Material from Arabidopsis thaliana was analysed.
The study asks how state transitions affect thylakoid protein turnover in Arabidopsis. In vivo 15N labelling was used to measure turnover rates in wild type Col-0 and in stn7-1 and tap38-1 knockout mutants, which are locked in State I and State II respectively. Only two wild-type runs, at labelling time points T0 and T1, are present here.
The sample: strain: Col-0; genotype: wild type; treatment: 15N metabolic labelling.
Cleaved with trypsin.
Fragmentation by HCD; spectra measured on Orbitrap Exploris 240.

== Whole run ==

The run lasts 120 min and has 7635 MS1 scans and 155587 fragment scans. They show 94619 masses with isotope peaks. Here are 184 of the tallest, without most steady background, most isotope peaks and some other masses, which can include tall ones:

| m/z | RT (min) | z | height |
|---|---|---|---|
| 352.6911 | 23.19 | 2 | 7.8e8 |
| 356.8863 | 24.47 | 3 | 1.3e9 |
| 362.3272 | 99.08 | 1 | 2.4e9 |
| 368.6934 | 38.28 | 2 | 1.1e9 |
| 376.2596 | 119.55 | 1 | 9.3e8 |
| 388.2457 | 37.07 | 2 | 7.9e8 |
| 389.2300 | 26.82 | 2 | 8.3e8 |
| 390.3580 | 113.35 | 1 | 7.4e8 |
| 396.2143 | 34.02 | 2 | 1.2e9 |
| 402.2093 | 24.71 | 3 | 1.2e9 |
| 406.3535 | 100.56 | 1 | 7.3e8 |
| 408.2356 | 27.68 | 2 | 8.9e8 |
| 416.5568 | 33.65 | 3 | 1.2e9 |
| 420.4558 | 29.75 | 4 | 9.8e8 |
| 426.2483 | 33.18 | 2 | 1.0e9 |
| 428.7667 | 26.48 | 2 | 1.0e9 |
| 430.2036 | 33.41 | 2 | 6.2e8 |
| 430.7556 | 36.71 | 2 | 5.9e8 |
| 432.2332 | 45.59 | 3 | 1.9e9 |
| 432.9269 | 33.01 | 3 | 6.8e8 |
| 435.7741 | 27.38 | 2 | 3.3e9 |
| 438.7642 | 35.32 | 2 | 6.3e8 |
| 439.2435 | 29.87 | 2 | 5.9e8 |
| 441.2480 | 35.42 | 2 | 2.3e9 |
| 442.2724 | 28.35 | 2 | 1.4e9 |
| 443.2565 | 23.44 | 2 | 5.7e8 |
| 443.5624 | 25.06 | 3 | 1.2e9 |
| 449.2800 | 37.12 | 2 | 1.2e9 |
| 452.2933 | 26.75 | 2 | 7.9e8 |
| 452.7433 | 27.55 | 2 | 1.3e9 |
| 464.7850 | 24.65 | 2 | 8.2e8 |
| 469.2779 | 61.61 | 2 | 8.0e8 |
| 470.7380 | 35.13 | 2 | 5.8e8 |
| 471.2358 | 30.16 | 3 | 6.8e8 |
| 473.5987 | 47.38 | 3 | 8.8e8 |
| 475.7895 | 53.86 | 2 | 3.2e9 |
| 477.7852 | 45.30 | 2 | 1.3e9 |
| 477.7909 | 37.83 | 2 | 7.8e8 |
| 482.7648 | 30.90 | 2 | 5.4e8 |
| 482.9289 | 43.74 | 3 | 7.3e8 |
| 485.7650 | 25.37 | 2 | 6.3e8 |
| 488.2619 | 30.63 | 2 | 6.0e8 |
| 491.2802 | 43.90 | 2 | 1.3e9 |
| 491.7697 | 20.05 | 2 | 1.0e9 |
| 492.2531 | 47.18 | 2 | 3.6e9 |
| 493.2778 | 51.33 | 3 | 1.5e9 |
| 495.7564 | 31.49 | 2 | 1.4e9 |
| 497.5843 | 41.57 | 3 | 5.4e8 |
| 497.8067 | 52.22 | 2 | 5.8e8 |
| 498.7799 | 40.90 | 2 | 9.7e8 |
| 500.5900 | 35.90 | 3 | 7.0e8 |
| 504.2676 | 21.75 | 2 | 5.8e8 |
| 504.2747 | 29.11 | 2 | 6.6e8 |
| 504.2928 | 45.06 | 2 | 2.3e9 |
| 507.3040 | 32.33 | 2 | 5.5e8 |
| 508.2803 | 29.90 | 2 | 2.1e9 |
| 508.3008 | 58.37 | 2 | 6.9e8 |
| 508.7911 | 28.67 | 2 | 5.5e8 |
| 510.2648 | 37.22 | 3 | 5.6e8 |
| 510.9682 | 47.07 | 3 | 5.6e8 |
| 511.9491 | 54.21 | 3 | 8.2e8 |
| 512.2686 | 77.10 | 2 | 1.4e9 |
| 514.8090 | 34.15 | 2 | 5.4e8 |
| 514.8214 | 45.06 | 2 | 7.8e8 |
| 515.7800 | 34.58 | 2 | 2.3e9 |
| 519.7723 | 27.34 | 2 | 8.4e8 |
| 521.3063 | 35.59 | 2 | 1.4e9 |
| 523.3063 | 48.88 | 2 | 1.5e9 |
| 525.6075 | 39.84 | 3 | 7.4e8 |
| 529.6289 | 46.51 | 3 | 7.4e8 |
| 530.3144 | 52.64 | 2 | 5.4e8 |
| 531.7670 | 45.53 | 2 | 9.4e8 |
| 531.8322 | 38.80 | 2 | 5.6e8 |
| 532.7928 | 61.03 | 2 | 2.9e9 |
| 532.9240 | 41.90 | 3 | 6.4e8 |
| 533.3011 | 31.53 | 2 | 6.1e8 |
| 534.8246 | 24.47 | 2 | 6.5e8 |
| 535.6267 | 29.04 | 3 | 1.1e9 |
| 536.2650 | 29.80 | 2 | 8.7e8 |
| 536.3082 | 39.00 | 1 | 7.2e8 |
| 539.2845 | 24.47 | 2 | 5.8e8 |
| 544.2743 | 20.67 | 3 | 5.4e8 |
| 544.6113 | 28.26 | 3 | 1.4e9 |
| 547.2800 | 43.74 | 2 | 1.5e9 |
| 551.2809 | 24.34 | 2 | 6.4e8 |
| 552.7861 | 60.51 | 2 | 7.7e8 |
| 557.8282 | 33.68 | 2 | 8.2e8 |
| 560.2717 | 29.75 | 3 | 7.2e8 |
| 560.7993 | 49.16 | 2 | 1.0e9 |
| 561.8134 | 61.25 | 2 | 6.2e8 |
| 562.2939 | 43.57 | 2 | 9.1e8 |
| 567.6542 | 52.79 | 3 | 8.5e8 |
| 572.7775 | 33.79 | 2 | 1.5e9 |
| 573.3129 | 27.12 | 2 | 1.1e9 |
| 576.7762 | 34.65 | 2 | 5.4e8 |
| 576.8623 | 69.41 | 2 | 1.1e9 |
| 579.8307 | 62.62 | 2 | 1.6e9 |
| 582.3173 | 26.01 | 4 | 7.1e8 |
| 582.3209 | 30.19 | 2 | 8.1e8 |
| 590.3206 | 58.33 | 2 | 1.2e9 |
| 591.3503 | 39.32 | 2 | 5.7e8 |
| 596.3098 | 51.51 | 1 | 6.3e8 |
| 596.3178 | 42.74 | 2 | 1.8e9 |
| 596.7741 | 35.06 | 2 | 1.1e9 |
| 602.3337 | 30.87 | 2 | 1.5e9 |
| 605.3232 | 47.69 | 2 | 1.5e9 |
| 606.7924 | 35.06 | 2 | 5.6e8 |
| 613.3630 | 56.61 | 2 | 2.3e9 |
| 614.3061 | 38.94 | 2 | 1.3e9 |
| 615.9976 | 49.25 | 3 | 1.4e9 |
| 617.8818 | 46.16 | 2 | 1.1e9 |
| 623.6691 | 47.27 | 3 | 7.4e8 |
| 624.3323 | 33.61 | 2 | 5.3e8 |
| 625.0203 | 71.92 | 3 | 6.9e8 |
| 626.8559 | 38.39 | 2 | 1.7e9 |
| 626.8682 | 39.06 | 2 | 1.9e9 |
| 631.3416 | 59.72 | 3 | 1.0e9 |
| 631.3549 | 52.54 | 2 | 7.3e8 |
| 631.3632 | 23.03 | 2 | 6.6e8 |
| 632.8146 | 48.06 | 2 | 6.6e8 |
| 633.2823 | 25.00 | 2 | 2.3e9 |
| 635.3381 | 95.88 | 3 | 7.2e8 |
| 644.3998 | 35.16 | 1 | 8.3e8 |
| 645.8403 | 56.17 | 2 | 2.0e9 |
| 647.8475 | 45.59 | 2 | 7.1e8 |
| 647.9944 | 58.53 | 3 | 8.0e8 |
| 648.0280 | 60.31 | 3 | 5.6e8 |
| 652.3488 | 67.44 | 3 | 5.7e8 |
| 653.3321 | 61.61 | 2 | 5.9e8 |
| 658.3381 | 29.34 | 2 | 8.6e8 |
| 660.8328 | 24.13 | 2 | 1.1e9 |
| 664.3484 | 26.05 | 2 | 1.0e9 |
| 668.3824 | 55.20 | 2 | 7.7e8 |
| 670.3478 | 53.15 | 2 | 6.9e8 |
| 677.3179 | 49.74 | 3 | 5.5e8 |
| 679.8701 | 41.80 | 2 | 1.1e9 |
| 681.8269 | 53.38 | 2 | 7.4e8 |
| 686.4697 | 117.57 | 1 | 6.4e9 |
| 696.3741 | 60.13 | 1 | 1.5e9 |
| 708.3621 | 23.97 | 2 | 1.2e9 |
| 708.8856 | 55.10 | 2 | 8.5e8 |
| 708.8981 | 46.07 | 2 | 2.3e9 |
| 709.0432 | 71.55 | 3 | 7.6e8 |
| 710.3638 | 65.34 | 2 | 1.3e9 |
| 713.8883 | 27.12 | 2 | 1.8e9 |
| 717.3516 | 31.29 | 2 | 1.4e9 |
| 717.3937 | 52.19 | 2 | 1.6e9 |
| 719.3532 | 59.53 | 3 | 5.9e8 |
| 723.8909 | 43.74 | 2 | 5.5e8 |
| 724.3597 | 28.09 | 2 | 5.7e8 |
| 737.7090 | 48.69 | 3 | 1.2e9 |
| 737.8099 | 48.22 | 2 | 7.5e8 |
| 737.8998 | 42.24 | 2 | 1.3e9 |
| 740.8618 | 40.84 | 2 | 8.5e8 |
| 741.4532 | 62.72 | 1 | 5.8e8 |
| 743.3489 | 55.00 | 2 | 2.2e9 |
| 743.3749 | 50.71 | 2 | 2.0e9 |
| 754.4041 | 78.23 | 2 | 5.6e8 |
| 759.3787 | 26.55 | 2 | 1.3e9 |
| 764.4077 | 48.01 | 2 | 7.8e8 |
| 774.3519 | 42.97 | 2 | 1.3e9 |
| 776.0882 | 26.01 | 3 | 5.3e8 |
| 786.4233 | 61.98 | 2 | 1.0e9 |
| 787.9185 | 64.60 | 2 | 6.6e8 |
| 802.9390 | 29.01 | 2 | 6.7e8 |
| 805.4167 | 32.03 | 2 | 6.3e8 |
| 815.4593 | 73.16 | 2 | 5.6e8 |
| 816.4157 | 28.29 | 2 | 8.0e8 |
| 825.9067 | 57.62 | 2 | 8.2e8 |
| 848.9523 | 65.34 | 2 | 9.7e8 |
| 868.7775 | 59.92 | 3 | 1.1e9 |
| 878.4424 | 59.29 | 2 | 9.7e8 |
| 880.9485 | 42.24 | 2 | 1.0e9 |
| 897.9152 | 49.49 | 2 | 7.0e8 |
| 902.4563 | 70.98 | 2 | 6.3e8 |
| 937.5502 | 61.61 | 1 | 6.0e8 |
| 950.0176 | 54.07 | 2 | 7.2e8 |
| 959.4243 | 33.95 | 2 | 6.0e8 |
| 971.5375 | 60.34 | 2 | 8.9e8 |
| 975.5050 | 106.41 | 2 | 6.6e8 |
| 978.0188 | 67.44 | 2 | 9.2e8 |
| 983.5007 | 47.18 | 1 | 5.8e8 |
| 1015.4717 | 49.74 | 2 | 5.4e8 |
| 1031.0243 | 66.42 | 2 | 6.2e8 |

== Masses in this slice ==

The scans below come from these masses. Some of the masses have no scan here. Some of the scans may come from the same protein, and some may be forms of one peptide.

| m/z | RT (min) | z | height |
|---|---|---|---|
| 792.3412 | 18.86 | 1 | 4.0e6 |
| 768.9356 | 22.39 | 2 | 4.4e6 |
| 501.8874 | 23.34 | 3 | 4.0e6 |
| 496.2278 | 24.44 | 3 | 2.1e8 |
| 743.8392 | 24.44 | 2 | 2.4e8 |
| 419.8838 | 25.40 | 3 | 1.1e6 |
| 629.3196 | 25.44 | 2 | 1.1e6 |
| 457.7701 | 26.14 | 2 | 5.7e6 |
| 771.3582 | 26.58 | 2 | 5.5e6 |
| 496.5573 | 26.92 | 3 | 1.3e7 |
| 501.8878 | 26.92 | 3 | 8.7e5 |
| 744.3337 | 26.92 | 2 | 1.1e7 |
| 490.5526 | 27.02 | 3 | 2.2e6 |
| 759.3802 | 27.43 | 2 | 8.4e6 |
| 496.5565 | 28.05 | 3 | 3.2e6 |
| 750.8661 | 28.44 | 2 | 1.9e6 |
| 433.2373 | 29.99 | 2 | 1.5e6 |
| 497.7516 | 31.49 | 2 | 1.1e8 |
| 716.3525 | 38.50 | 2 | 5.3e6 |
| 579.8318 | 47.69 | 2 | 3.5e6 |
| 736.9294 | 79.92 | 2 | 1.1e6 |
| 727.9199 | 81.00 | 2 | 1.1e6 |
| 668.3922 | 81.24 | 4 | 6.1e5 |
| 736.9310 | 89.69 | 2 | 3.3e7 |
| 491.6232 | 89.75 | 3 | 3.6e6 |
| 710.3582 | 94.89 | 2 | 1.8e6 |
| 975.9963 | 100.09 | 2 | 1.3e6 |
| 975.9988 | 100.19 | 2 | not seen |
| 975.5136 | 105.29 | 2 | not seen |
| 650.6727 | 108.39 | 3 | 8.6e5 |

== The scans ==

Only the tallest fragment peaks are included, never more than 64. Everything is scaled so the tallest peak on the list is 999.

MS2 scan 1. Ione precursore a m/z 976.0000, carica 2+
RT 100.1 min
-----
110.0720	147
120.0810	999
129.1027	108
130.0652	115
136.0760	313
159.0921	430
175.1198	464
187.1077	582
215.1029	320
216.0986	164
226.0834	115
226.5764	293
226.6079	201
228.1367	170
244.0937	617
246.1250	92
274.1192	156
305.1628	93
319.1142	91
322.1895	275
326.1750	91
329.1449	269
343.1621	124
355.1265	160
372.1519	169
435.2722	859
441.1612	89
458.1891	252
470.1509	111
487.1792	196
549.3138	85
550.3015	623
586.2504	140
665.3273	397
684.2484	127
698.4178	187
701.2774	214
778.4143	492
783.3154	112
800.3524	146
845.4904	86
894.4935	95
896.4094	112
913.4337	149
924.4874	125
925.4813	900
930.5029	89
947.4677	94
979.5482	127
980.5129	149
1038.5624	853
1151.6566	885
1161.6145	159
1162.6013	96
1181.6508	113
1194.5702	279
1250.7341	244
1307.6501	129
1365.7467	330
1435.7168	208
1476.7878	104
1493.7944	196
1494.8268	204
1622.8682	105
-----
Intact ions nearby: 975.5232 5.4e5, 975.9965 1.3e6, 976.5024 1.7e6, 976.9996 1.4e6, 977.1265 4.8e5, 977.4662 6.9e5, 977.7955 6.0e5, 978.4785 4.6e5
First choice: DVNEQDVLLFIDN[Deamidated]IFR [very strong, 99%]
Protein: ATP synthase subunit beta, chloroplastic (atpB, P19366)
Fragment annotation: Imm-F at 120.0810, y1+ at 175.1198, a2+ at 187.1077, b2+ at 215.1029, internal NE-CO at 216.0986, internal NE-H2O at 226.0834, internal NE at 244.0937, y2-NH3+ at 305.1628, y2+ at 322.1895, b3+ at 329.1449, internal VNE at 343.1621, internal NEQ at 372.1519, y3+ at 435.2722, b4-NH3+ at 441.1612, b4+ at 458.1891, internal NEQD at 487.1792, y4+ at 550.3015, b5+ at 586.2504, y5+ at 665.3273, b6-NH3+ at 684.2484, b6+ at 701.2774, y6+ at 778.4143, b7-NH3+ at 783.3154, b7+ at 800.3524, b8-NH3+ at 896.4094, b8+ at 913.4337, y7+ at 925.4813, y8+ at 1038.5624, y9+ at 1151.6566, y10+ at 1250.7341, y11+ at 1365.7467, y12-NH3+ at 1476.7878, y12+ at 1493.7944, y13+ at 1622.8682

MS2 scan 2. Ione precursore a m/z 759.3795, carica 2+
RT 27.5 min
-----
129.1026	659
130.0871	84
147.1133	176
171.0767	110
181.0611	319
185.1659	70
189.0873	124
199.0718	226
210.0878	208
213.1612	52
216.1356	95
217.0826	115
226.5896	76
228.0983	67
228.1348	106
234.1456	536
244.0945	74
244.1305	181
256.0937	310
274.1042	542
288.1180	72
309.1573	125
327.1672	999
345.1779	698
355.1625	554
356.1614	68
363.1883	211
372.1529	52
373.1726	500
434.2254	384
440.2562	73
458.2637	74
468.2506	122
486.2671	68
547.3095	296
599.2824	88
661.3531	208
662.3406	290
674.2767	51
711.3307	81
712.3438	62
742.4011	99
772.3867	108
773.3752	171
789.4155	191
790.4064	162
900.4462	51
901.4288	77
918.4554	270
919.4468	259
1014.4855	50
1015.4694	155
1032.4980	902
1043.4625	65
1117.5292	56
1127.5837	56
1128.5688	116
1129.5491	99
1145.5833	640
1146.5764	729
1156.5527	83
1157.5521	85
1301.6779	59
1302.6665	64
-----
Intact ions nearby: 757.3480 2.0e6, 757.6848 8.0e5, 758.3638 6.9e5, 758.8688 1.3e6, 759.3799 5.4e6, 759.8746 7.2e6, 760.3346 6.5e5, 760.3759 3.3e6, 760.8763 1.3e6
First choice: ESGVINEQNLAESK [weak, 50%] / ESGVINEQNIAESK [weak, 50%]
Protein: ATP synthase subunit beta, chloroplastic (atpB, P19366)
Fragment annotation for the leading candidate: y1-H2O+ at 129.1026, y1-NH3+ at 130.0871, y1+ at 147.1133, internal VI-CO at 185.1659, a2+ at 189.0873, b2-H2O+ at 199.0718, internal VI at 213.1612, y2-H2O+ at 216.1356, b2+ at 217.0826, internal IN at 228.1348, y2+ at 234.1456, internal NE at 244.0945, internal SGV at 244.1305, b3-H2O+ at 256.0937, b3+ at 274.1042, internal AES at 288.1180, y3-H2O+ at 345.1779, b4-H2O+ at 355.1625, y3+ at 363.1883, internal NEQ at 372.1529, b4+ at 373.1726, y4+ at 434.2254, b5-H2O+ at 468.2506, y5+ at 547.3095, y6+ at 661.3531, b7-H2O+ at 711.3307, y7-NH3+ at 772.3867, y7+ at 789.4155, y8-H2O+ at 900.4462, y8-NH3+ at 901.4288, y8+ at 918.4554, y9-H2O+ at 1014.4855, y9-NH3+ at 1015.4694, y9+ at 1032.4980, y10+ at 1145.5833, y12+ at 1301.6779

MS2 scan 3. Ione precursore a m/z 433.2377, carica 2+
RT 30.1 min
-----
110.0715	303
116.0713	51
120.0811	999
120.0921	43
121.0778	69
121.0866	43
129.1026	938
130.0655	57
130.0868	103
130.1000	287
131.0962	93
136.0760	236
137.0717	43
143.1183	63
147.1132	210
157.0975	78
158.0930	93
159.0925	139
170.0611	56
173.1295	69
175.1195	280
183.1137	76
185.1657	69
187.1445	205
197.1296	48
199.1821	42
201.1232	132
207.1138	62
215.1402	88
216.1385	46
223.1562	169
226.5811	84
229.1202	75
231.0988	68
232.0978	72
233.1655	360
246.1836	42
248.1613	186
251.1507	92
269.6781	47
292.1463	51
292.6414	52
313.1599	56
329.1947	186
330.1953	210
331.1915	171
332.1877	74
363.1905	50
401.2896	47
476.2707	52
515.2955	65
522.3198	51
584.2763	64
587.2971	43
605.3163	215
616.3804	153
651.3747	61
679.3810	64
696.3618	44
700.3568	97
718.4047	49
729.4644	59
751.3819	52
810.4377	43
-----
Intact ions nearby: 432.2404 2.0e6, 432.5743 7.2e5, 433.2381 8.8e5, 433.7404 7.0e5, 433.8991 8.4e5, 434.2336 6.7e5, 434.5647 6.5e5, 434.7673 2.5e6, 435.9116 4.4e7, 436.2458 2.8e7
First choice: FIELDTK [strong, 95%]
Protein: ATP synthase subunit beta, chloroplastic (atpB, P19366)
Fragment annotation: Imm-F at 120.0811, y1-H2O+ at 129.1026, y1-NH3+ at 130.0868, y1+ at 147.1132, a2+ at 233.1655, y2+ at 248.1613, y3+ at 363.1905, y4+ at 476.2707, y5-H2O+ at 587.2971, y5+ at 605.3163, y6+ at 718.4047

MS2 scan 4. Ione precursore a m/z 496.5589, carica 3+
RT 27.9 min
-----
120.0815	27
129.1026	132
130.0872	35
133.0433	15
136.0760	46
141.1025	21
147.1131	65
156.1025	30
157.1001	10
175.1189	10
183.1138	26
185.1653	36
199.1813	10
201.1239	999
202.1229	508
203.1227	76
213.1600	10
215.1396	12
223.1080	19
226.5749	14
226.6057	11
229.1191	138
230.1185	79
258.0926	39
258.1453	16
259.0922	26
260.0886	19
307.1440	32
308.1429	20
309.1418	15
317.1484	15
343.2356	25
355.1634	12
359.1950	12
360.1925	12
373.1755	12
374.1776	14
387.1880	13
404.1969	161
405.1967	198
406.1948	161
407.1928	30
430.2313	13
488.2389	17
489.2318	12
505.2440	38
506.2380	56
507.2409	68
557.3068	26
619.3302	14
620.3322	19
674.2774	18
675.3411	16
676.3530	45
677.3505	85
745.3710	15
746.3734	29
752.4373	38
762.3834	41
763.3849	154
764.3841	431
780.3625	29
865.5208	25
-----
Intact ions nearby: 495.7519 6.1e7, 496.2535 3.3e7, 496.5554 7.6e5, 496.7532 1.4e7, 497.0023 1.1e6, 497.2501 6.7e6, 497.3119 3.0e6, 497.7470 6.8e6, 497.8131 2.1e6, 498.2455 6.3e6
First choice: TREGN[Deamidated]DLYMEMK [very weak, 30%]
Protein: ATP synthase subunit beta, chloroplastic (atpB, P19366), if the peptide is right
Fragment annotation: y1-H2O+ at 129.1026, y1-NH3+ at 130.0872, Imm-Y at 136.0760, y1+ at 147.1131, y3+ at 407.1928, b6+ at 674.2774

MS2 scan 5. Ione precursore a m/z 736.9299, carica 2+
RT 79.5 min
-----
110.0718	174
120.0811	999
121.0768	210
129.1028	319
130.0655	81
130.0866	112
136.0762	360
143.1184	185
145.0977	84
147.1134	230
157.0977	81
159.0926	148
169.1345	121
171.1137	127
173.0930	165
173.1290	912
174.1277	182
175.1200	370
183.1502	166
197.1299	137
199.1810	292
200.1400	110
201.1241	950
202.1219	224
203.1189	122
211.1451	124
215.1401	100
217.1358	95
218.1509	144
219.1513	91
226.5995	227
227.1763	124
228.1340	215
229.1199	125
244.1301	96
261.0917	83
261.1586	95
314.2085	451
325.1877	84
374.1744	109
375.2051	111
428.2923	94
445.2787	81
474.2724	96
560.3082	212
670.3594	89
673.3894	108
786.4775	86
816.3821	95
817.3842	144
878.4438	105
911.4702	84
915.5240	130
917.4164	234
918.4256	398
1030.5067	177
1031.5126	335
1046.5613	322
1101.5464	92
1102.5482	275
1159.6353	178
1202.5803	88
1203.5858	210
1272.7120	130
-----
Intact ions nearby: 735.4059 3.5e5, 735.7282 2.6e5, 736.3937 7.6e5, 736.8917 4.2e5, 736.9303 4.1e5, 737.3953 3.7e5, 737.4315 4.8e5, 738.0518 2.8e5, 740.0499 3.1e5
First choice: TVLIMELIN[Deamidated]NIAK [strong, 95%]
Protein: ATP synthase subunit beta, chloroplastic (atpB, P19366)
Fragment annotation: y1-H2O+ at 129.1028, y1-NH3+ at 130.0866, y1+ at 147.1134, a2+ at 173.1290, y2-H2O+ at 200.1400, b2+ at 201.1241, y2+ at 218.1509, b3+ at 314.2085, internal IME at 374.1744, y4+ at 445.2787, y5+ at 560.3082, y6+ at 673.3894, y7+ at 786.4775, y8+ at 915.5240, y9+ at 1046.5613, y10+ at 1159.6353

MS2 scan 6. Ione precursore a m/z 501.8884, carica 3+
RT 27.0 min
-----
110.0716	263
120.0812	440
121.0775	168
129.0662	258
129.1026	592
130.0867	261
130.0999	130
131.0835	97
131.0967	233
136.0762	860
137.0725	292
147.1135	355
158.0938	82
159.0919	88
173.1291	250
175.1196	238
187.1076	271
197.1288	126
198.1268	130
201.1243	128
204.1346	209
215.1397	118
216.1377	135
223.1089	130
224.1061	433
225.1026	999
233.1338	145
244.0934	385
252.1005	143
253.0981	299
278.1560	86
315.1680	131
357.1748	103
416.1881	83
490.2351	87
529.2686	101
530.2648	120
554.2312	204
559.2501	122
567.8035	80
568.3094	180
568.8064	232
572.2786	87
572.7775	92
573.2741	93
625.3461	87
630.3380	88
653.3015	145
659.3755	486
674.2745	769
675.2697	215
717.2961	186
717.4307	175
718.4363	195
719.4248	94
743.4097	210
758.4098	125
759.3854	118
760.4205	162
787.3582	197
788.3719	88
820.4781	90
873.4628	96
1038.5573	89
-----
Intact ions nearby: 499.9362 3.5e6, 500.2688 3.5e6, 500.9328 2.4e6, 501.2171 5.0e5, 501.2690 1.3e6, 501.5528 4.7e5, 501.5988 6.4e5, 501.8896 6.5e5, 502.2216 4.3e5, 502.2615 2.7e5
First choice: TREGN[Deamidated]DLYM[Oxidation]EMK [strong, 90%]
Protein: ATP synthase subunit beta, chloroplastic (atpB, P19366)
Fragment annotation: y1-H2O+ at 129.1026, y1-NH3+ at 130.0867, Imm-Y at 136.0762, y1+ at 147.1135, y2+ at 278.1560, y4-CH4SO+ at 490.2351, y4+ at 554.2312, b5+ at 559.2501, y5-CH4SO+ at 653.3015, b6+ at 674.2745, y5+ at 717.2961, b7+ at 787.3582

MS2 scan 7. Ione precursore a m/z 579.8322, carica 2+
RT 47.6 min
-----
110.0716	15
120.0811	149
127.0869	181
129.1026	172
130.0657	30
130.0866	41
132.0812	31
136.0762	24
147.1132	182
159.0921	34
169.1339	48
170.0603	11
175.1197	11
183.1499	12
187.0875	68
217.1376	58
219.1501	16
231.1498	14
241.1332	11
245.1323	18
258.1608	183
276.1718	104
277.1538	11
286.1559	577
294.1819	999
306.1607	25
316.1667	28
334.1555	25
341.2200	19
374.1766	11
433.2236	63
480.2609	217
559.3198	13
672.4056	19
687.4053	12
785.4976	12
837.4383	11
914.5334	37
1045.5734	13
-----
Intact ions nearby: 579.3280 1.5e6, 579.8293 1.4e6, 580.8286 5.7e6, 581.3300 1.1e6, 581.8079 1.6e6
First choice: IMELINNIAK [strong, 90%]
Protein: ATP synthase subunit beta, chloroplastic (atpB, P19366)
Fragment annotation: y1-H2O+ at 129.1026, y1-NH3+ at 130.0866, y1+ at 147.1132, a2+ at 217.1376, b2+ at 245.1323, b3+ at 374.1766, y5+ at 559.3198, y6+ at 672.4056, y7+ at 785.4976, y8+ at 914.5334, y9+ at 1045.5734

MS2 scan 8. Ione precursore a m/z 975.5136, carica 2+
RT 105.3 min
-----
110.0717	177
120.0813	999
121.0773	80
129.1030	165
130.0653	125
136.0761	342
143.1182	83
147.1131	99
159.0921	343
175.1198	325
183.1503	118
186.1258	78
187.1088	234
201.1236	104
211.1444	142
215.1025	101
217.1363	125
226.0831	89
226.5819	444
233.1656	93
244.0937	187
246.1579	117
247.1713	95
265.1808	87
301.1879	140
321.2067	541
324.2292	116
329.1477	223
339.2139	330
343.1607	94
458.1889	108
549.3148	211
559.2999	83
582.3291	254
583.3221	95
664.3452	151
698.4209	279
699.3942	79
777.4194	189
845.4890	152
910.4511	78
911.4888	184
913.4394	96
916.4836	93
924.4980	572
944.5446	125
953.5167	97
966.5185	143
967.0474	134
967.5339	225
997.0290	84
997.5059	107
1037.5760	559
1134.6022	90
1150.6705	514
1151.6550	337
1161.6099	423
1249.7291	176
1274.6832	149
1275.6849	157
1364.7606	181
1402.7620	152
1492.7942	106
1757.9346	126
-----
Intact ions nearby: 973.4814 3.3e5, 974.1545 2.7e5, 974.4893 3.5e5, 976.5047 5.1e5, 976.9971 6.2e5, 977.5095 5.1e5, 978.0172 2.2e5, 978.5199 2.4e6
Compared with scan 1, the neutral mass is about 0.97 Da lighter. The peaks in common include that scan's b2+, b3+, b4+, b8+ and y1+. Moved by the same mass: scan 1's y4+ to 549.3148, y5+ to 664.3452, y7+ to 924.4980, y8+ to 1037.5760, y9+ to 1150.6705.
First choice: DVNEQDVLLFIDNIFR [very strong, 99%]
Protein: ATP synthase subunit beta, chloroplastic (atpB, P19366)
Fragment annotation: Imm-F at 120.0813, y1+ at 175.1198, a2+ at 187.1088, b2+ at 215.1025, b3+ at 329.1477, internal VNE at 343.1607, b4+ at 458.1889, y4+ at 549.3148, y5+ at 664.3452, y6+ at 777.4194, b8+ at 913.4394, y7+ at 924.4980, y8+ at 1037.5760, y9+ at 1150.6705, y10+ at 1249.7291, y11+ at 1364.7606, y12+ at 1492.7942

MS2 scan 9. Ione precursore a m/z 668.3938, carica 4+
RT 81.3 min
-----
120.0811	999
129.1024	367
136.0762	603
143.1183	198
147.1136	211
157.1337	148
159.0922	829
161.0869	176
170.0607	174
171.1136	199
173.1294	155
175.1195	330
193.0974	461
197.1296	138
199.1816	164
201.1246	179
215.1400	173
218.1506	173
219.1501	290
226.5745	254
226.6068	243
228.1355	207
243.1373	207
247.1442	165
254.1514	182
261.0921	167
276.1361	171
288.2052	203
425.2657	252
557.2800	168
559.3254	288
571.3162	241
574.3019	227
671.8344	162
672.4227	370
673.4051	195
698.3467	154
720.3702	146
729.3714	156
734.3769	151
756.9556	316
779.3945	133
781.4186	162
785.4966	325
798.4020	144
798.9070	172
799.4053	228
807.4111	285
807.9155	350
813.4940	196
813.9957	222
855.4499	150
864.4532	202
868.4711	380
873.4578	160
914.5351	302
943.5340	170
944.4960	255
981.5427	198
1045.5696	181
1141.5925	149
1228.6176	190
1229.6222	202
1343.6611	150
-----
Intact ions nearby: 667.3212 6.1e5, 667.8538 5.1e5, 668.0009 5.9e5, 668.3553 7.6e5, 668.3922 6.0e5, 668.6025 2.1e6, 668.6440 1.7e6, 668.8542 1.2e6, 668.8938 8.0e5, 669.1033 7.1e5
Against scan 7, the neutral mass is about 1511.90 Da heavier. Recurring here: scan 7's y1+, y5+, y7+, y8+ and y9+.
First choice: GGKIGLFGGAGVGKTVLIMELINNIAK [strong, 90%]
Protein: ATP synthase subunit beta, chloroplastic (atpB, P19366)
Fragment annotation: Imm-F at 120.0811, y1-H2O+ at 129.1024, y1+ at 147.1136, y2-NH3+ at 201.1246, y2+ at 218.1506, internal AGV at 228.1355, y5+ at 559.3254, y10-NH3++ at 571.3162, b7+ at 673.4051, b17++ at 756.9556, y7+ at 785.4966, b18++ at 813.4940, b18++ isotope at 813.9957, y8+ at 914.5351, b20++ at 943.5340, y9+ at 1045.5696

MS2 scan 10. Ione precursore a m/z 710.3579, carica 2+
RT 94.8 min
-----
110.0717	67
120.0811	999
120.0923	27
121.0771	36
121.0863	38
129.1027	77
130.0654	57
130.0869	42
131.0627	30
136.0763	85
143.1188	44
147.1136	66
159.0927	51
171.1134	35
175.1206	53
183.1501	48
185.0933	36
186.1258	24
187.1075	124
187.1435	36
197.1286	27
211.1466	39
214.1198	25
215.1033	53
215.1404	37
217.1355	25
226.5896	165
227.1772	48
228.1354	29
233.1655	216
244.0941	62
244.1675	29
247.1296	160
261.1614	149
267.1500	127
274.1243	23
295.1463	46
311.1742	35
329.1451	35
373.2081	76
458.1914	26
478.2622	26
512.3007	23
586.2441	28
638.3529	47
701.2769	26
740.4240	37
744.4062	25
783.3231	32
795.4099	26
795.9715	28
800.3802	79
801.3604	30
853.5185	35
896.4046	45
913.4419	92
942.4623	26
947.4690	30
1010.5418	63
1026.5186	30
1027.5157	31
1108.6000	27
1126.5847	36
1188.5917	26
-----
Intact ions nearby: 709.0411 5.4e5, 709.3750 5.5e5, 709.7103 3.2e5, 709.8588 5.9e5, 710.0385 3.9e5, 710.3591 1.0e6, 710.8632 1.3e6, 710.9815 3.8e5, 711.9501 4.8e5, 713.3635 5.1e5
Relative to scan 8, this peptide measures about 530.31 Da lighter. Shared peaks include scan 8's b2+, b3+, b4+ and b8+.
First choice: DVNEQDVLLFID [very strong, 99%]
Protein: ATP synthase subunit beta, chloroplastic (atpB, P19366)
Fragment annotation: Imm-F at 120.0811, Imm-F isotope at 121.0863, a2+ at 187.1075, b2+ at 215.1033, y2+ at 247.1296, b3+ at 329.1451, b4+ at 458.1914, b5+ at 586.2441, b6+ at 701.2769, b7-NH3+ at 783.3231, b8-NH3+ at 896.4046, b8+ at 913.4419, b9+ at 1026.5186, b9+ isotope at 1027.5157, y10-NH3+ at 1188.5917

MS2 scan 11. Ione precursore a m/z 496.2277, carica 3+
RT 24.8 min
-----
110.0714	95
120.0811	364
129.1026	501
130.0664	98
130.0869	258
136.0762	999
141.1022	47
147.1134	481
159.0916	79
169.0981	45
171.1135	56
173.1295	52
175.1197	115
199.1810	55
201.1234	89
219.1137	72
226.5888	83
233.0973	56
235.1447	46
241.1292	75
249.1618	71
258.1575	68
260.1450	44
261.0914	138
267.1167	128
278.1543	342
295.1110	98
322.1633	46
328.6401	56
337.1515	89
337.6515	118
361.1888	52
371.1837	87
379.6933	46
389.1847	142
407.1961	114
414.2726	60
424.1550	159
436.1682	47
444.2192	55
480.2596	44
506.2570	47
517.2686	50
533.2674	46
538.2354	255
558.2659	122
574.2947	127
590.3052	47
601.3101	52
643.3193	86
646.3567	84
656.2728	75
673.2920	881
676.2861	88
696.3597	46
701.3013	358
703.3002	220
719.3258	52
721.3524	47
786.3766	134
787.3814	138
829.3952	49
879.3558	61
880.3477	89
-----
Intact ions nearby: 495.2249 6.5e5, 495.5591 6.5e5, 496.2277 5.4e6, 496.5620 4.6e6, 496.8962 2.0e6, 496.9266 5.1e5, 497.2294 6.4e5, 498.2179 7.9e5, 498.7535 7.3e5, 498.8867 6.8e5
First choice: TREGNDLYMEMK [very strong, 99%]
Protein: ATP synthase subunit beta, chloroplastic (atpB, P19366)
Fragment annotation: y1-H2O+ at 129.1026, y1-NH3+ at 130.0869, Imm-Y at 136.0762, y1+ at 147.1134, internal ME-CO at 233.0973, b2-NH3+ at 241.1292, b2+ at 258.1575, y2-H2O+ at 260.1450, internal ME at 261.0914, internal YM-CO at 267.1167, y2+ at 278.1543, internal YM at 295.1110, b6-NH3++ at 328.6401, b6++ at 337.1515, y3-H2O+ at 389.1847, y3+ at 407.1961, internal YME at 424.1550, b4+ at 444.2192, y4+ at 538.2354, b5+ at 558.2659, b6-NH3+ at 656.2728, b6+ at 673.2920, y5+ at 701.3013, b7+ at 786.3766

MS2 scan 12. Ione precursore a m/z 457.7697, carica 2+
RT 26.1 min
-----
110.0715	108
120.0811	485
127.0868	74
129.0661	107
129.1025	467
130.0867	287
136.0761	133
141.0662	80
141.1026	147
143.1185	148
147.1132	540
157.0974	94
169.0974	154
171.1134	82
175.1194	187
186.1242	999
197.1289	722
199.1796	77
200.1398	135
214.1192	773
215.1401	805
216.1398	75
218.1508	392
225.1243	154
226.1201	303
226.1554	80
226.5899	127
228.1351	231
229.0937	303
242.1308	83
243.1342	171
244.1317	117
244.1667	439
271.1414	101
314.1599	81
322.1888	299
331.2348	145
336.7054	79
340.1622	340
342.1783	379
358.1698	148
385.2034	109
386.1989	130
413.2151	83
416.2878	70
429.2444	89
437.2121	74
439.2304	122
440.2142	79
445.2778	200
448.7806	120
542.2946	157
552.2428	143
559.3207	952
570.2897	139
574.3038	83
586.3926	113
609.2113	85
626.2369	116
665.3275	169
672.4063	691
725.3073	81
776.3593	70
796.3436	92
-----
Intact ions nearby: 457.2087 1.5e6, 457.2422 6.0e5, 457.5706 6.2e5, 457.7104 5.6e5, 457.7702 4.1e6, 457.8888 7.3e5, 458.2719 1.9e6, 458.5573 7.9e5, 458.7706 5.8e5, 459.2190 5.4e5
Against scan 7, this peptide measures about 244.12 Da lighter. Recurring here: scan 7's y1+, y5+ and y6+.
First choice: ELINNIAK [very strong, 99%]
Protein: ATP synthase subunit beta, chloroplastic (atpB, P19366)
Fragment annotation: y1-H2O+ at 129.1025, y1-NH3+ at 130.0867, y1+ at 147.1132, y2-H2O+ at 200.1398, a2+ at 215.1401, y2+ at 218.1508, b2-H2O+ at 225.1243, b2+ at 243.1342, y3+ at 331.2348, y6++ at 336.7054, internal INN at 342.1783, internal NNIA at 413.2151, y4+ at 445.2778, y5-NH3+ at 542.2946, y5+ at 559.3207, y6+ at 672.4063

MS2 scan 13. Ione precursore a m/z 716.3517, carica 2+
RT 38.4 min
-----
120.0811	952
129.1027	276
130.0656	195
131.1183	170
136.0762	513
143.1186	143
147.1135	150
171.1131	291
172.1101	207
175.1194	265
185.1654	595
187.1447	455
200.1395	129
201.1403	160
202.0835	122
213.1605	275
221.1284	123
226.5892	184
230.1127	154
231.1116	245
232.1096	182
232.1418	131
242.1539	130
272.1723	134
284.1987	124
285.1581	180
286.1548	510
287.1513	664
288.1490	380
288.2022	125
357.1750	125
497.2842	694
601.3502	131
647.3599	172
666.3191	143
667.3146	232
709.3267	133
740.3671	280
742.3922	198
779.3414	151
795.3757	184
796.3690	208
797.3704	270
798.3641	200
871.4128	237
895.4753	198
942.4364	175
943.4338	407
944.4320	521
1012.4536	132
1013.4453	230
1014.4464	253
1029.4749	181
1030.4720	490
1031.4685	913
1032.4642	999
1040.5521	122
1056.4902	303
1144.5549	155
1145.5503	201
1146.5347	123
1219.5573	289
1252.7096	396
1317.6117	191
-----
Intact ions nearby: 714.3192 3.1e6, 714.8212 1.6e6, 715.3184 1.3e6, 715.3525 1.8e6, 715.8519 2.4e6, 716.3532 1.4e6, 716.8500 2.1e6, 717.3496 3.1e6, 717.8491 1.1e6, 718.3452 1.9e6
First choice: LVYGQMNEPPGAR [strong, 90%]
Protein: ATP synthase subunit beta, chloroplastic (atpB, P19366) (or a close relative)
Fragment annotation: Imm-Y at 136.0762, y1+ at 175.1194, a2+ at 185.1654, b2+ at 213.1605, y3-NH3+ at 286.1548, y5+ at 497.2842, y7+ at 740.3671, y8+ at 871.4128, y10+ at 1056.4902, y11+ at 1219.5573

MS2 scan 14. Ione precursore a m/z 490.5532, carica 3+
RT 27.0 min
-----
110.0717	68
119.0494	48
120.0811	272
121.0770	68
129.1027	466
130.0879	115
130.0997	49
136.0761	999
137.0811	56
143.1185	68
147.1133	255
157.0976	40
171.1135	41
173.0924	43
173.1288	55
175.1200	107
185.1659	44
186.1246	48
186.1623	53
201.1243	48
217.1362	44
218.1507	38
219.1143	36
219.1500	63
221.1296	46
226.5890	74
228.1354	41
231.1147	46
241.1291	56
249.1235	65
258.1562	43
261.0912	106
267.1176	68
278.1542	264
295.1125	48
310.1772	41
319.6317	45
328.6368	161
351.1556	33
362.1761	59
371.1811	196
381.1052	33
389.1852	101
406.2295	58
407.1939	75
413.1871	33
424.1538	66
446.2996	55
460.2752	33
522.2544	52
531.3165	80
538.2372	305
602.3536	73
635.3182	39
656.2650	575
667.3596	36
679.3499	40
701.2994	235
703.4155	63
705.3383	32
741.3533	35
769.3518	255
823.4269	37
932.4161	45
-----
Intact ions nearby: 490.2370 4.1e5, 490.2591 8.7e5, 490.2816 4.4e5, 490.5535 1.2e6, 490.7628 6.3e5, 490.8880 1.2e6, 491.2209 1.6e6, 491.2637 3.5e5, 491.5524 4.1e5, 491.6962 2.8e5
Relative to scan 11, the neutral mass is about 17.02 Da lighter. The peaks in common include that scan's b2+, y1+, y2+, y3+, y4+ and y5+. Moved by the same mass, divided by the ion's charge: scan 11's b6+ to 656.2650, b6++ to 328.6368, b7+ to 769.3518.
First choice: TREGN[Ammonia-loss]DLYMEMK [moderate, 70%]
Protein: ATP synthase subunit beta, chloroplastic (atpB, P19366), if the peptide is right
Fragment annotation: y1-H2O+ at 129.1027, y1-NH3+ at 130.0879, Imm-Y at 136.0761, Imm-Y isotope at 137.0811, y1+ at 147.1133, b2-NH3+ at 241.1291, b2+ at 258.1562, internal ME at 261.0912, internal YM-CO at 267.1176, y2+ at 278.1542, internal YM at 295.1125, b6-H2O++ at 319.6317, b6++ at 328.6368, y5++ at 351.1556, y3-H2O+ at 389.1852, y3+ at 407.1939, internal YME at 424.1538, y4+ at 538.2372, b6+ at 656.2650, y5+ at 701.2994, a7+ at 741.3533, b7+ at 769.3518, b8+ at 932.4161

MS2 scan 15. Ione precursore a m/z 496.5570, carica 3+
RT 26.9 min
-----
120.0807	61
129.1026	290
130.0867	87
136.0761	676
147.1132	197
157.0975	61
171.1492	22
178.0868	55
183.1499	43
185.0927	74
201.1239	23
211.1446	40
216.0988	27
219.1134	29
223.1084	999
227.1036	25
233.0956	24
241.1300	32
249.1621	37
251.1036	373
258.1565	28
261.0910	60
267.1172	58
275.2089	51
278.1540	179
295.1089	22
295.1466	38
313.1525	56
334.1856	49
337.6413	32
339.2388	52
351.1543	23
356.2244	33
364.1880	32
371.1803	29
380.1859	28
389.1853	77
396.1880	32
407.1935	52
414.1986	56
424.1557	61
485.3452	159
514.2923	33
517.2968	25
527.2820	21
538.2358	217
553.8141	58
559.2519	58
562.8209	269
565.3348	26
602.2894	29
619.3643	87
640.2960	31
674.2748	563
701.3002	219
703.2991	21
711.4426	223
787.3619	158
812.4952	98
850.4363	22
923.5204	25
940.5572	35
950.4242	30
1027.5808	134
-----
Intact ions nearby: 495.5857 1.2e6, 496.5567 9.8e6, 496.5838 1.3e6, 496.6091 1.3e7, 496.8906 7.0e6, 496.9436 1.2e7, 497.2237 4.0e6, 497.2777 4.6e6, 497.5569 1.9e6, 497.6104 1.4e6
Against scan 11, the neutral mass is about 0.99 Da heavier. The peaks in common include that scan's b2+, y1+, y2+, y3+, y4+ and y5+. Moved by the same mass, divided by the ion's charge: that scan's b5+ to 559.2519, b6+ to 674.2748, b6++ to 337.6413, b7+ to 787.3619.
First choice: TREGN[Deamidated]DLYMEMK [strong, 95%]
Protein: ATP synthase subunit beta, chloroplastic (atpB, P19366)
Fragment annotation: y1-H2O+ at 129.1026, y1-NH3+ at 130.0867, Imm-Y at 136.0761, y1+ at 147.1132, b2-NH3+ at 241.1300, b2+ at 258.1565, y2+ at 278.1540, b6++ at 337.6413, y5++ at 351.1543, y3-H2O+ at 389.1853, y3+ at 407.1935, internal YME at 424.1557, y4+ at 538.2358, b5+ at 559.2519, b6+ at 674.2748, y5+ at 701.3002, b7+ at 787.3619, b8+ at 950.4242

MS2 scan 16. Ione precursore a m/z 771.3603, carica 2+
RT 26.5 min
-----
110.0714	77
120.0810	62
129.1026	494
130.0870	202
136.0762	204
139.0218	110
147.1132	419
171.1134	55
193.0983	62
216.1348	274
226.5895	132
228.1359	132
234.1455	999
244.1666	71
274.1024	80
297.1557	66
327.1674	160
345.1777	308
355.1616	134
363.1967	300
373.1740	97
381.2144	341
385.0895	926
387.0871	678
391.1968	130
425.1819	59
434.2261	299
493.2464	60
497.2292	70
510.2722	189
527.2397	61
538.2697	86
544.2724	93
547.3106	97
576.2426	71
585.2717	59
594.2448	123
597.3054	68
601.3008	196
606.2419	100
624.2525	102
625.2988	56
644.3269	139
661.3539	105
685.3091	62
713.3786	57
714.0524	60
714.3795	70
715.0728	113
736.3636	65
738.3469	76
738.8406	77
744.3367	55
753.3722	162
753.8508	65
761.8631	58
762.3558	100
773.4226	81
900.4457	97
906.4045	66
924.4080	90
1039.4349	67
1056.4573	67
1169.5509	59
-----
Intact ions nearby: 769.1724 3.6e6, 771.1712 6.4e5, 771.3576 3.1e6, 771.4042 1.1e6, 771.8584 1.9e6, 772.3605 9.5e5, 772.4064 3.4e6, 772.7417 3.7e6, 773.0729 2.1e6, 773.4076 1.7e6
First choice: ESGVINEQNLAESK plus an aluminium ion in place of three protons (+23.958 Da), site not determined [weak, 45%] / ESGVINEQNIAESK with an aluminium ion in place of three protons (+23.958 Da) (unlocalised) [weak, 45%]
Protein: ATP synthase subunit beta, chloroplastic (atpB, P19366)
Fragment annotation for the leading candidate: y1-H2O+ at 129.1026, y1-NH3+ at 130.0870, y1+ at 147.1132, y2-H2O+ at 216.1348, y2+ at 234.1455, b3+ at 274.1024, y3-H2O+ at 345.1777, b4-H2O+ at 355.1616, b4+ at 373.1740, y4+ at 434.2261, y5+ at 547.3106, y10++ at 585.2717, y6-NH3+ at 644.3269, y6+ at 661.3539, precursor-H2O++ at 762.3558, y8-H2O+ at 924.4080, y9-NH3+ at 1039.4349, y9+ at 1056.4573, y10+ at 1169.5509

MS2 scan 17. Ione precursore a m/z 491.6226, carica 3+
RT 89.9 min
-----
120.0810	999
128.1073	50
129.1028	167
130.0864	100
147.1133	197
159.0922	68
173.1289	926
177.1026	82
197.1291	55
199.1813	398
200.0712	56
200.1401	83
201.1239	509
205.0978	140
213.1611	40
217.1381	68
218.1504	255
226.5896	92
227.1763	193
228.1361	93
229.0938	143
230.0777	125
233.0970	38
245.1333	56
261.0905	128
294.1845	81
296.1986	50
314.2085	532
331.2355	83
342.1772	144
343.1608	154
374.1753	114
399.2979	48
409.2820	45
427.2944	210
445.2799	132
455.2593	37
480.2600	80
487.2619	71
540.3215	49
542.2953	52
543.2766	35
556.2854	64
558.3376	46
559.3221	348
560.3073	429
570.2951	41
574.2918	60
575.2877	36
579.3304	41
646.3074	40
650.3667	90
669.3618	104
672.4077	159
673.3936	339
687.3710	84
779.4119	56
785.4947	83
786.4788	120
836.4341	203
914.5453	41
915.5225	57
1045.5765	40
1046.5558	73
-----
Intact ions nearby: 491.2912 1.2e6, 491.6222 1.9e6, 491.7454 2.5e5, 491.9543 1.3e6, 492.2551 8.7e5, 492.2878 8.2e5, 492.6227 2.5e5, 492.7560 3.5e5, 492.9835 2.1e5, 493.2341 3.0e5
Same neutral mass as scan 5, in a different charge state, but 10 min later. Shared peaks include scan 5's y1+, y2+, y4+, y5+, y6+, y7+, y8+ and y9+.
First choice: TVLIMELIN[Deamidated]NIAK [strong, 90%]
Protein: ATP synthase subunit beta, chloroplastic (atpB, P19366)
Fragment annotation: y1-H2O+ at 129.1028, y1-NH3+ at 130.0864, y1+ at 147.1133, a2+ at 173.1289, internal LI-CO at 199.1813, y2-H2O+ at 200.1401, b2+ at 201.1239, internal VL at 213.1611, internal IM-CO at 217.1381, y2+ at 218.1504, internal LI at 227.1763, internal NI at 228.1361, internal N[Deamidated]N at 230.0777, internal ME-CO at 233.0970, internal IM at 245.1333, internal ME at 261.0905, b3-H2O+ at 296.1986, b3+ at 314.2085, y3+ at 331.2355, internal IN[Deamidated]N at 343.1608, internal IME at 374.1753, a4+ at 399.2979, b4-H2O+ at 409.2820, b4+ at 427.2944, y4+ at 445.2799, internal LIME at 487.2619, b5-H2O+ at 540.3215, y5-NH3+ at 543.2766, b5+ at 558.3376, y5+ at 560.3073, b6-H2O+ at 669.3618, y6+ at 673.3936, b6+ at 687.3710, y7+ at 786.4788, y8+ at 915.5225, y9+ at 1046.5558

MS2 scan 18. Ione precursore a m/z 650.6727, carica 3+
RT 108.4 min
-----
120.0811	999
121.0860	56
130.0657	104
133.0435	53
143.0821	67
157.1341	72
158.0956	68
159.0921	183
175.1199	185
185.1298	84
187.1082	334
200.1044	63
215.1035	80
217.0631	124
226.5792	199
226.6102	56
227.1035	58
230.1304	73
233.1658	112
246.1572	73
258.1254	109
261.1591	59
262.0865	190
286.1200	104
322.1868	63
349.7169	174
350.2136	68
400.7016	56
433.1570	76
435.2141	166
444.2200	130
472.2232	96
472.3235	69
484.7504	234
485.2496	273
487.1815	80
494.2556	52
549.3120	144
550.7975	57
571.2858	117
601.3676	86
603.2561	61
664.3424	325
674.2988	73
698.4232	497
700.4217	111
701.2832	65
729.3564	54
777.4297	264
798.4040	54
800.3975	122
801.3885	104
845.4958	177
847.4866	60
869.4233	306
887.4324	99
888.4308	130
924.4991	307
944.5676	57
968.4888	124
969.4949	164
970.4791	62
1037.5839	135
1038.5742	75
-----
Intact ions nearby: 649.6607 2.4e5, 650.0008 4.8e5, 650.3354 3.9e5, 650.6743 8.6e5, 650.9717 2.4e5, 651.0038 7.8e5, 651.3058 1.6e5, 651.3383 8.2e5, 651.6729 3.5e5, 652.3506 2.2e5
The same neutral mass as scan 8, in a different charge state, but 3 min later. The peaks in common include scan 8's b2+, y1+, y4+, y5+, y6+, y7+ and y8+.
First choice: DVNEQDVLLFIDNIFR [very strong, 99%]
Protein: ATP synthase subunit beta, chloroplastic (atpB, P19366)
Fragment annotation: Imm-F at 120.0811, Imm-F isotope at 121.0860, y1-NH3+ at 158.0956, y1+ at 175.1199, a2+ at 187.1082, b2+ at 215.1035, y2+ at 322.1868, internal NEQD at 487.1815, y4+ at 549.3120, y5+ at 664.3424, b6+ at 701.2832, y6+ at 777.4297, y7+ at 924.4991, y8+ at 1037.5839

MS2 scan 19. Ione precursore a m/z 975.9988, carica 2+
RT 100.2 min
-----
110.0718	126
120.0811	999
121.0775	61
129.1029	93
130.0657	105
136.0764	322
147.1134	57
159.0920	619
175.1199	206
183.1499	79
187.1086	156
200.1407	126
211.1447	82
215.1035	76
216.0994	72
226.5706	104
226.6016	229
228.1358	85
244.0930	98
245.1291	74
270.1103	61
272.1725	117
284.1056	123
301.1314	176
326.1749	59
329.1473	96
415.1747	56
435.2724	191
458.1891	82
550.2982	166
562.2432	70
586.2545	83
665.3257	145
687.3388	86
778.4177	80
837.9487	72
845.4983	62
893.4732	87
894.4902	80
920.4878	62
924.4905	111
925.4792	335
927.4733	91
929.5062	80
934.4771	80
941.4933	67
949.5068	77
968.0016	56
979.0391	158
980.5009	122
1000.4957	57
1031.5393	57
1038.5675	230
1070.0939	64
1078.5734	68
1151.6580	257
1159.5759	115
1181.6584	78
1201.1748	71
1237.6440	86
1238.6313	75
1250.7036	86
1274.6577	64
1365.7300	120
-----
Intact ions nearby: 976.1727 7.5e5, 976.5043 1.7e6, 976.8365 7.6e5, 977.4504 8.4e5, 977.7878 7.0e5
Same precursor as scan 1 and at about the same time. Shared peaks include scan 1's y3+, y4+, y5+, y6+, y7+, y8+, y9+ and y11+.
First choice: DVNEQDVLLFIDN[Deamidated]IFR [very strong, 99%]
Protein: ATP synthase subunit beta, chloroplastic (atpB, P19366)
Fragment annotation: Imm-F at 120.0811, y1+ at 175.1199, a2+ at 187.1086, b2+ at 215.1035, b3+ at 329.1473, y3+ at 435.2724, b4+ at 458.1891, y4+ at 550.2982, b5+ at 586.2545, y5+ at 665.3257, y6+ at 778.4177, y7+ at 925.4792, y8+ at 1038.5675, y9+ at 1151.6580, y10+ at 1250.7036, y11+ at 1365.7300

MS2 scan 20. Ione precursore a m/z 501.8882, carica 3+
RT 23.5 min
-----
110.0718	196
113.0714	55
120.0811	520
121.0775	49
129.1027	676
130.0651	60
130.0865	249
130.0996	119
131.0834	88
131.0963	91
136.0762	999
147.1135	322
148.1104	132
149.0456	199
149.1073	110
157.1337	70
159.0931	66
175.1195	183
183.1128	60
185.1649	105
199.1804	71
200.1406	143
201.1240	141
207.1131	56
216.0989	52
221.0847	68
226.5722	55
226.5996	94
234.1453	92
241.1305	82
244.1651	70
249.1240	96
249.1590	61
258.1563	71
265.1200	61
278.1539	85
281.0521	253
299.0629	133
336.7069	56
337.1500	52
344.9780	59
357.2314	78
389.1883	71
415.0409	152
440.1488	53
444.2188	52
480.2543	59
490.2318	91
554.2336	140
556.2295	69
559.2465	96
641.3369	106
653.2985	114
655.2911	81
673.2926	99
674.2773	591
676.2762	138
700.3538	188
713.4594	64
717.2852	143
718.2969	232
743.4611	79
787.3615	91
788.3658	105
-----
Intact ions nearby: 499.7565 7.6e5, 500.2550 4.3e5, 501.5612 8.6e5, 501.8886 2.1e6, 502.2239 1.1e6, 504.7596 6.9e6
The same precursor as scan 6, but 4 min earlier. The peaks in common include that scan's b5+, b6+, b7+, y1+, y2+, y4+ and y5+.
First choice: TREGN[Deamidated]DLYM[Oxidation]EMK [strong, 95%]
Protein: ATP synthase subunit beta, chloroplastic (atpB, P19366)
Fragment annotation: y1-H2O+ at 129.1027, y1-NH3+ at 130.0865, Imm-Y at 136.0762, y1+ at 147.1135, b2-NH3+ at 241.1305, b2+ at 258.1563, y2+ at 278.1539, y3-H2O+ at 389.1883, internal YM[Oxidation]E at 440.1488, b4+ at 444.2188, y4-CH4SO+ at 490.2318, y4+ at 554.2336, b5+ at 559.2465, y5-CH4SO+ at 653.2985, b6+ at 674.2773, y5+ at 717.2852, b7+ at 787.3615

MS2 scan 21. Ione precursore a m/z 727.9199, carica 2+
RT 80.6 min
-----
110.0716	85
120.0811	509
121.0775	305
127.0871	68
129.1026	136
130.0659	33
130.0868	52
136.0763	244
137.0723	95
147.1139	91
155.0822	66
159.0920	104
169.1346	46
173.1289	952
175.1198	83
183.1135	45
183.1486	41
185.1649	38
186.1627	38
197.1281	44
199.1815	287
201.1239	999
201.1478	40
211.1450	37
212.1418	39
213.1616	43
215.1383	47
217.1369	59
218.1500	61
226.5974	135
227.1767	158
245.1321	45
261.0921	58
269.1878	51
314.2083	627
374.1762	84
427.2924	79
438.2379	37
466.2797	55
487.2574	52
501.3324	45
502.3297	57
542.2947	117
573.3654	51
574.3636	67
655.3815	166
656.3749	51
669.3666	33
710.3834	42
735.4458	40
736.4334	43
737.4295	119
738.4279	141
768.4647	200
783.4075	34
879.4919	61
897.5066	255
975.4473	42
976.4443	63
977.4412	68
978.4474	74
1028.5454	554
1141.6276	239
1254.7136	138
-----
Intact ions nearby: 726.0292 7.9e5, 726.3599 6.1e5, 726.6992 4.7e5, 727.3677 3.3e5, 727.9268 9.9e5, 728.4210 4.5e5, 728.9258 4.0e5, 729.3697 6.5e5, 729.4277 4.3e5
First choice: TVLIMELIN[Ammonia-loss]NIAK [very weak, 35%] / TVLIMELINN[Ammonia-loss]IAK [very weak, 35%]
Protein: ATP synthase subunit beta, chloroplastic (atpB, P19366), if the peptide is right
Fragment annotation for the leading candidate: y1-H2O+ at 129.1026, y1-NH3+ at 130.0868, y1+ at 147.1139, a2+ at 173.1289, b2-H2O+ at 183.1135, internal VL-CO at 185.1649, internal LI-CO at 199.1815, b2+ at 201.1239, internal VL at 213.1616, internal IM-CO at 217.1369, y2+ at 218.1500, internal LI at 227.1767, internal IM at 245.1321, internal ME at 261.0921, b3+ at 314.2083, internal IME at 374.1762, b4+ at 427.2924, internal LIN[Ammonia-loss]N at 438.2379, internal LIME at 487.2574, y5+ at 542.2947, y6+ at 655.3815, b6-H2O+ at 669.3666, y7+ at 768.4647, y8-H2O+ at 879.4919, y8+ at 897.5066, y9+ at 1028.5454, y10+ at 1141.6276, y11+ at 1254.7136

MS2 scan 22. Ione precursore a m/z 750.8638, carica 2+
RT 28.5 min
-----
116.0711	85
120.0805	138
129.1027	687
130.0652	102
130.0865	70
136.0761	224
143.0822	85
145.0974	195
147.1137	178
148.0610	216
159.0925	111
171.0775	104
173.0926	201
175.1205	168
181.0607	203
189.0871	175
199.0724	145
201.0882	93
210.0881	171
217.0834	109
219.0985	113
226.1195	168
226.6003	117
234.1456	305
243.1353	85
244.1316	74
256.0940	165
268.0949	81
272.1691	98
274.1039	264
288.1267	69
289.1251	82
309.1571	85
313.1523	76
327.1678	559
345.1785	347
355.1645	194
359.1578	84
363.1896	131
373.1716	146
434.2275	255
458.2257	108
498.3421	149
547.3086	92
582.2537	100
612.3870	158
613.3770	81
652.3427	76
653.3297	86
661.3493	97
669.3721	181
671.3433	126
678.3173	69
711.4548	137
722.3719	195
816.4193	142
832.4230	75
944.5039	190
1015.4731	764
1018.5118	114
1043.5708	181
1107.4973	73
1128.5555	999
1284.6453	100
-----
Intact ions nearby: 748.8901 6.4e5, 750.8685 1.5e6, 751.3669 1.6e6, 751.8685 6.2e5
First choice: ESGVIN[Ammonia-loss]EQNLAESK [very weak, 30%] / ESGVIN[Ammonia-loss]EQNIAESK [very weak, 30%] / ESGVINEQ[Ammonia-loss]NLAESK [very weak, 5%]
Protein: ATP synthase subunit beta, chloroplastic (atpB, P19366), if the peptide is right
Fragment annotation for the leading candidate: y1-H2O+ at 129.1027, y1-NH3+ at 130.0865, y1+ at 147.1137, internal AE-CO at 173.0926, a2+ at 189.0871, b2-H2O+ at 199.0724, internal AE at 201.0882, b2+ at 217.0834, internal SGV-H2O at 226.1195, y2+ at 234.1456, internal SGV at 244.1316, b3-H2O+ at 256.0940, b3+ at 274.1039, y3-H2O+ at 345.1785, b4-H2O+ at 355.1645, y3+ at 363.1896, b4+ at 373.1716, y4+ at 434.2275, y5+ at 547.3086, y6+ at 661.3493, y9+ at 1015.4731, y10+ at 1128.5555, y12+ at 1284.6453

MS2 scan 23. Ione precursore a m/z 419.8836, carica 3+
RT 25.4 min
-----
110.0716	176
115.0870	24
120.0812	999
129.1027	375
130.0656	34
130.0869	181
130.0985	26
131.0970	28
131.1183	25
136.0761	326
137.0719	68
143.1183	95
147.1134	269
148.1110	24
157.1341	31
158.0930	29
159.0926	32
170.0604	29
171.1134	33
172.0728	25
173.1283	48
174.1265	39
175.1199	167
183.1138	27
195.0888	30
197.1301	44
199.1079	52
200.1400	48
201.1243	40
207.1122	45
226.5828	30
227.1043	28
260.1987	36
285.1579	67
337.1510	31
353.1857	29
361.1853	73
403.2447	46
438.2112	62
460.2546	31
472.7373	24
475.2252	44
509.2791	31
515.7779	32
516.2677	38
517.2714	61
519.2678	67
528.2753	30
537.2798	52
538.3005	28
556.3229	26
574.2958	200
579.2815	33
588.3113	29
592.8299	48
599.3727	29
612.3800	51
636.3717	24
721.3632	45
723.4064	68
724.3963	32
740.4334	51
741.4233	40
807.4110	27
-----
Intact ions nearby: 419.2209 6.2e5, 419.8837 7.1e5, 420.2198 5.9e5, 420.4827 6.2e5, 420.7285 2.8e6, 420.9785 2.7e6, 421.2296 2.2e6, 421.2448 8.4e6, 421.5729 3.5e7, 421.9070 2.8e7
First choice: HGGVSVFGGVGER [very strong, 99%]
Protein: ATP synthase subunit beta, chloroplastic (atpB, P19366)
Fragment annotation: Imm-H at 110.0716, Imm-F at 120.0812, y1-NH3+ at 158.0930, y1+ at 175.1199, b2+ at 195.0888, y3+ at 361.1853, b5+ at 438.2112, y4+ at 460.2546, y5+ at 517.2714, b6-H2O+ at 519.2678, b6+ at 537.2798, y6+ at 574.2958, y7+ at 721.3632

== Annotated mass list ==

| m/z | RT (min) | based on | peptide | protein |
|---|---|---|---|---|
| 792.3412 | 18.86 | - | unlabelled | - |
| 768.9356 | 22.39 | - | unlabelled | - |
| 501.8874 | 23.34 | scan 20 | TREGN[Deamidated]DLYM[Oxidation]EMK | atpB |
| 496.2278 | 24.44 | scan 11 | TREGNDLYMEMK | atpB |
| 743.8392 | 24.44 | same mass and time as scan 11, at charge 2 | TREGNDLYMEMK | atpB |
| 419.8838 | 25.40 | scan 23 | HGGVSVFGGVGER | atpB |
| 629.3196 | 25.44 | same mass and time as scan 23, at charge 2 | HGGVSVFGGVGER | atpB |
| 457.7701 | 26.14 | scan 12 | ELINNIAK | atpB |
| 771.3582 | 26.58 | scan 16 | ESGVINEQNLAESK + an aluminium ion in place of three protons (+23.958 Da) (site open) (I or L uncertain) | atpB |
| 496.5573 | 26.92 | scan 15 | TREGN[Deamidated]DLYMEMK | atpB |
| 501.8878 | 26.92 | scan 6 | TREGN[Deamidated]DLYM[Oxidation]EMK | atpB |
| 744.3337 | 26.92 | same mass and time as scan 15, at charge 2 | TREGN[Deamidated]DLYMEMK | atpB |
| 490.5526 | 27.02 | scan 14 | TREGN[Ammonia-loss]DLYMEMK (uncertain) | atpB, if the peptide is right |
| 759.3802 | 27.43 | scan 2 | ESGVINEQNLAESK (I or L uncertain) | atpB |
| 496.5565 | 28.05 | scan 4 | TREGN[Deamidated]DLYMEMK (only a guess) | atpB, if the peptide is right |
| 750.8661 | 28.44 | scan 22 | ESGVIN[Ammonia-loss]EQNLAESK (only a guess) | atpB, if the peptide is right |
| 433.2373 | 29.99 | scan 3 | FIELDTK | atpB |
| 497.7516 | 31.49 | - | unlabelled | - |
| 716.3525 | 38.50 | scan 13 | LVYGQMNEPPGAR | atpB (or a close relative) |
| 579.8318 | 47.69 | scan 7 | IMELINNIAK | atpB |
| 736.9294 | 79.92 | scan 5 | TVLIMELIN[Deamidated]NIAK | atpB |
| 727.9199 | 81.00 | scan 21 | TVLIMELIN[Ammonia-loss]NIAK (only a guess) | atpB, if the peptide is right |
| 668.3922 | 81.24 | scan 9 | GGKIGLFGGAGVGKTVLIMELINNIAK | atpB |
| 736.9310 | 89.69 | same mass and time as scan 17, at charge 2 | TVLIMELIN[Deamidated]NIAK | atpB |
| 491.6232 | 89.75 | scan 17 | TVLIMELIN[Deamidated]NIAK | atpB |
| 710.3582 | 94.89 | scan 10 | DVNEQDVLLFID | atpB |
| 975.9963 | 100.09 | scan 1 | DVNEQDVLLFIDN[Deamidated]IFR | atpB |
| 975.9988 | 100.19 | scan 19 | DVNEQDVLLFIDN[Deamidated]IFR | atpB |
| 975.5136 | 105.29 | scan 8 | DVNEQDVLLFIDNIFR | atpB |
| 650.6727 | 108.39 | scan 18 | DVNEQDVLLFIDNIFR | atpB |

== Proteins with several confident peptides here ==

- Scans 1, 2, 3, 5, 6, 7, 8, 9, 10, 11, 12, 13, 15, 16, 17, 18, 19, 20 and 23: 11 peptides of ATP synthase subunit beta, chloroplastic (atpB, P19366). These scans cover residues 139-145, 165-191, 193-231, 234-246 and 262-277 of its 498 residues. 1 of the peptides could also come from a close relative. Scans 4, 14, 21 and 22 may belong here too.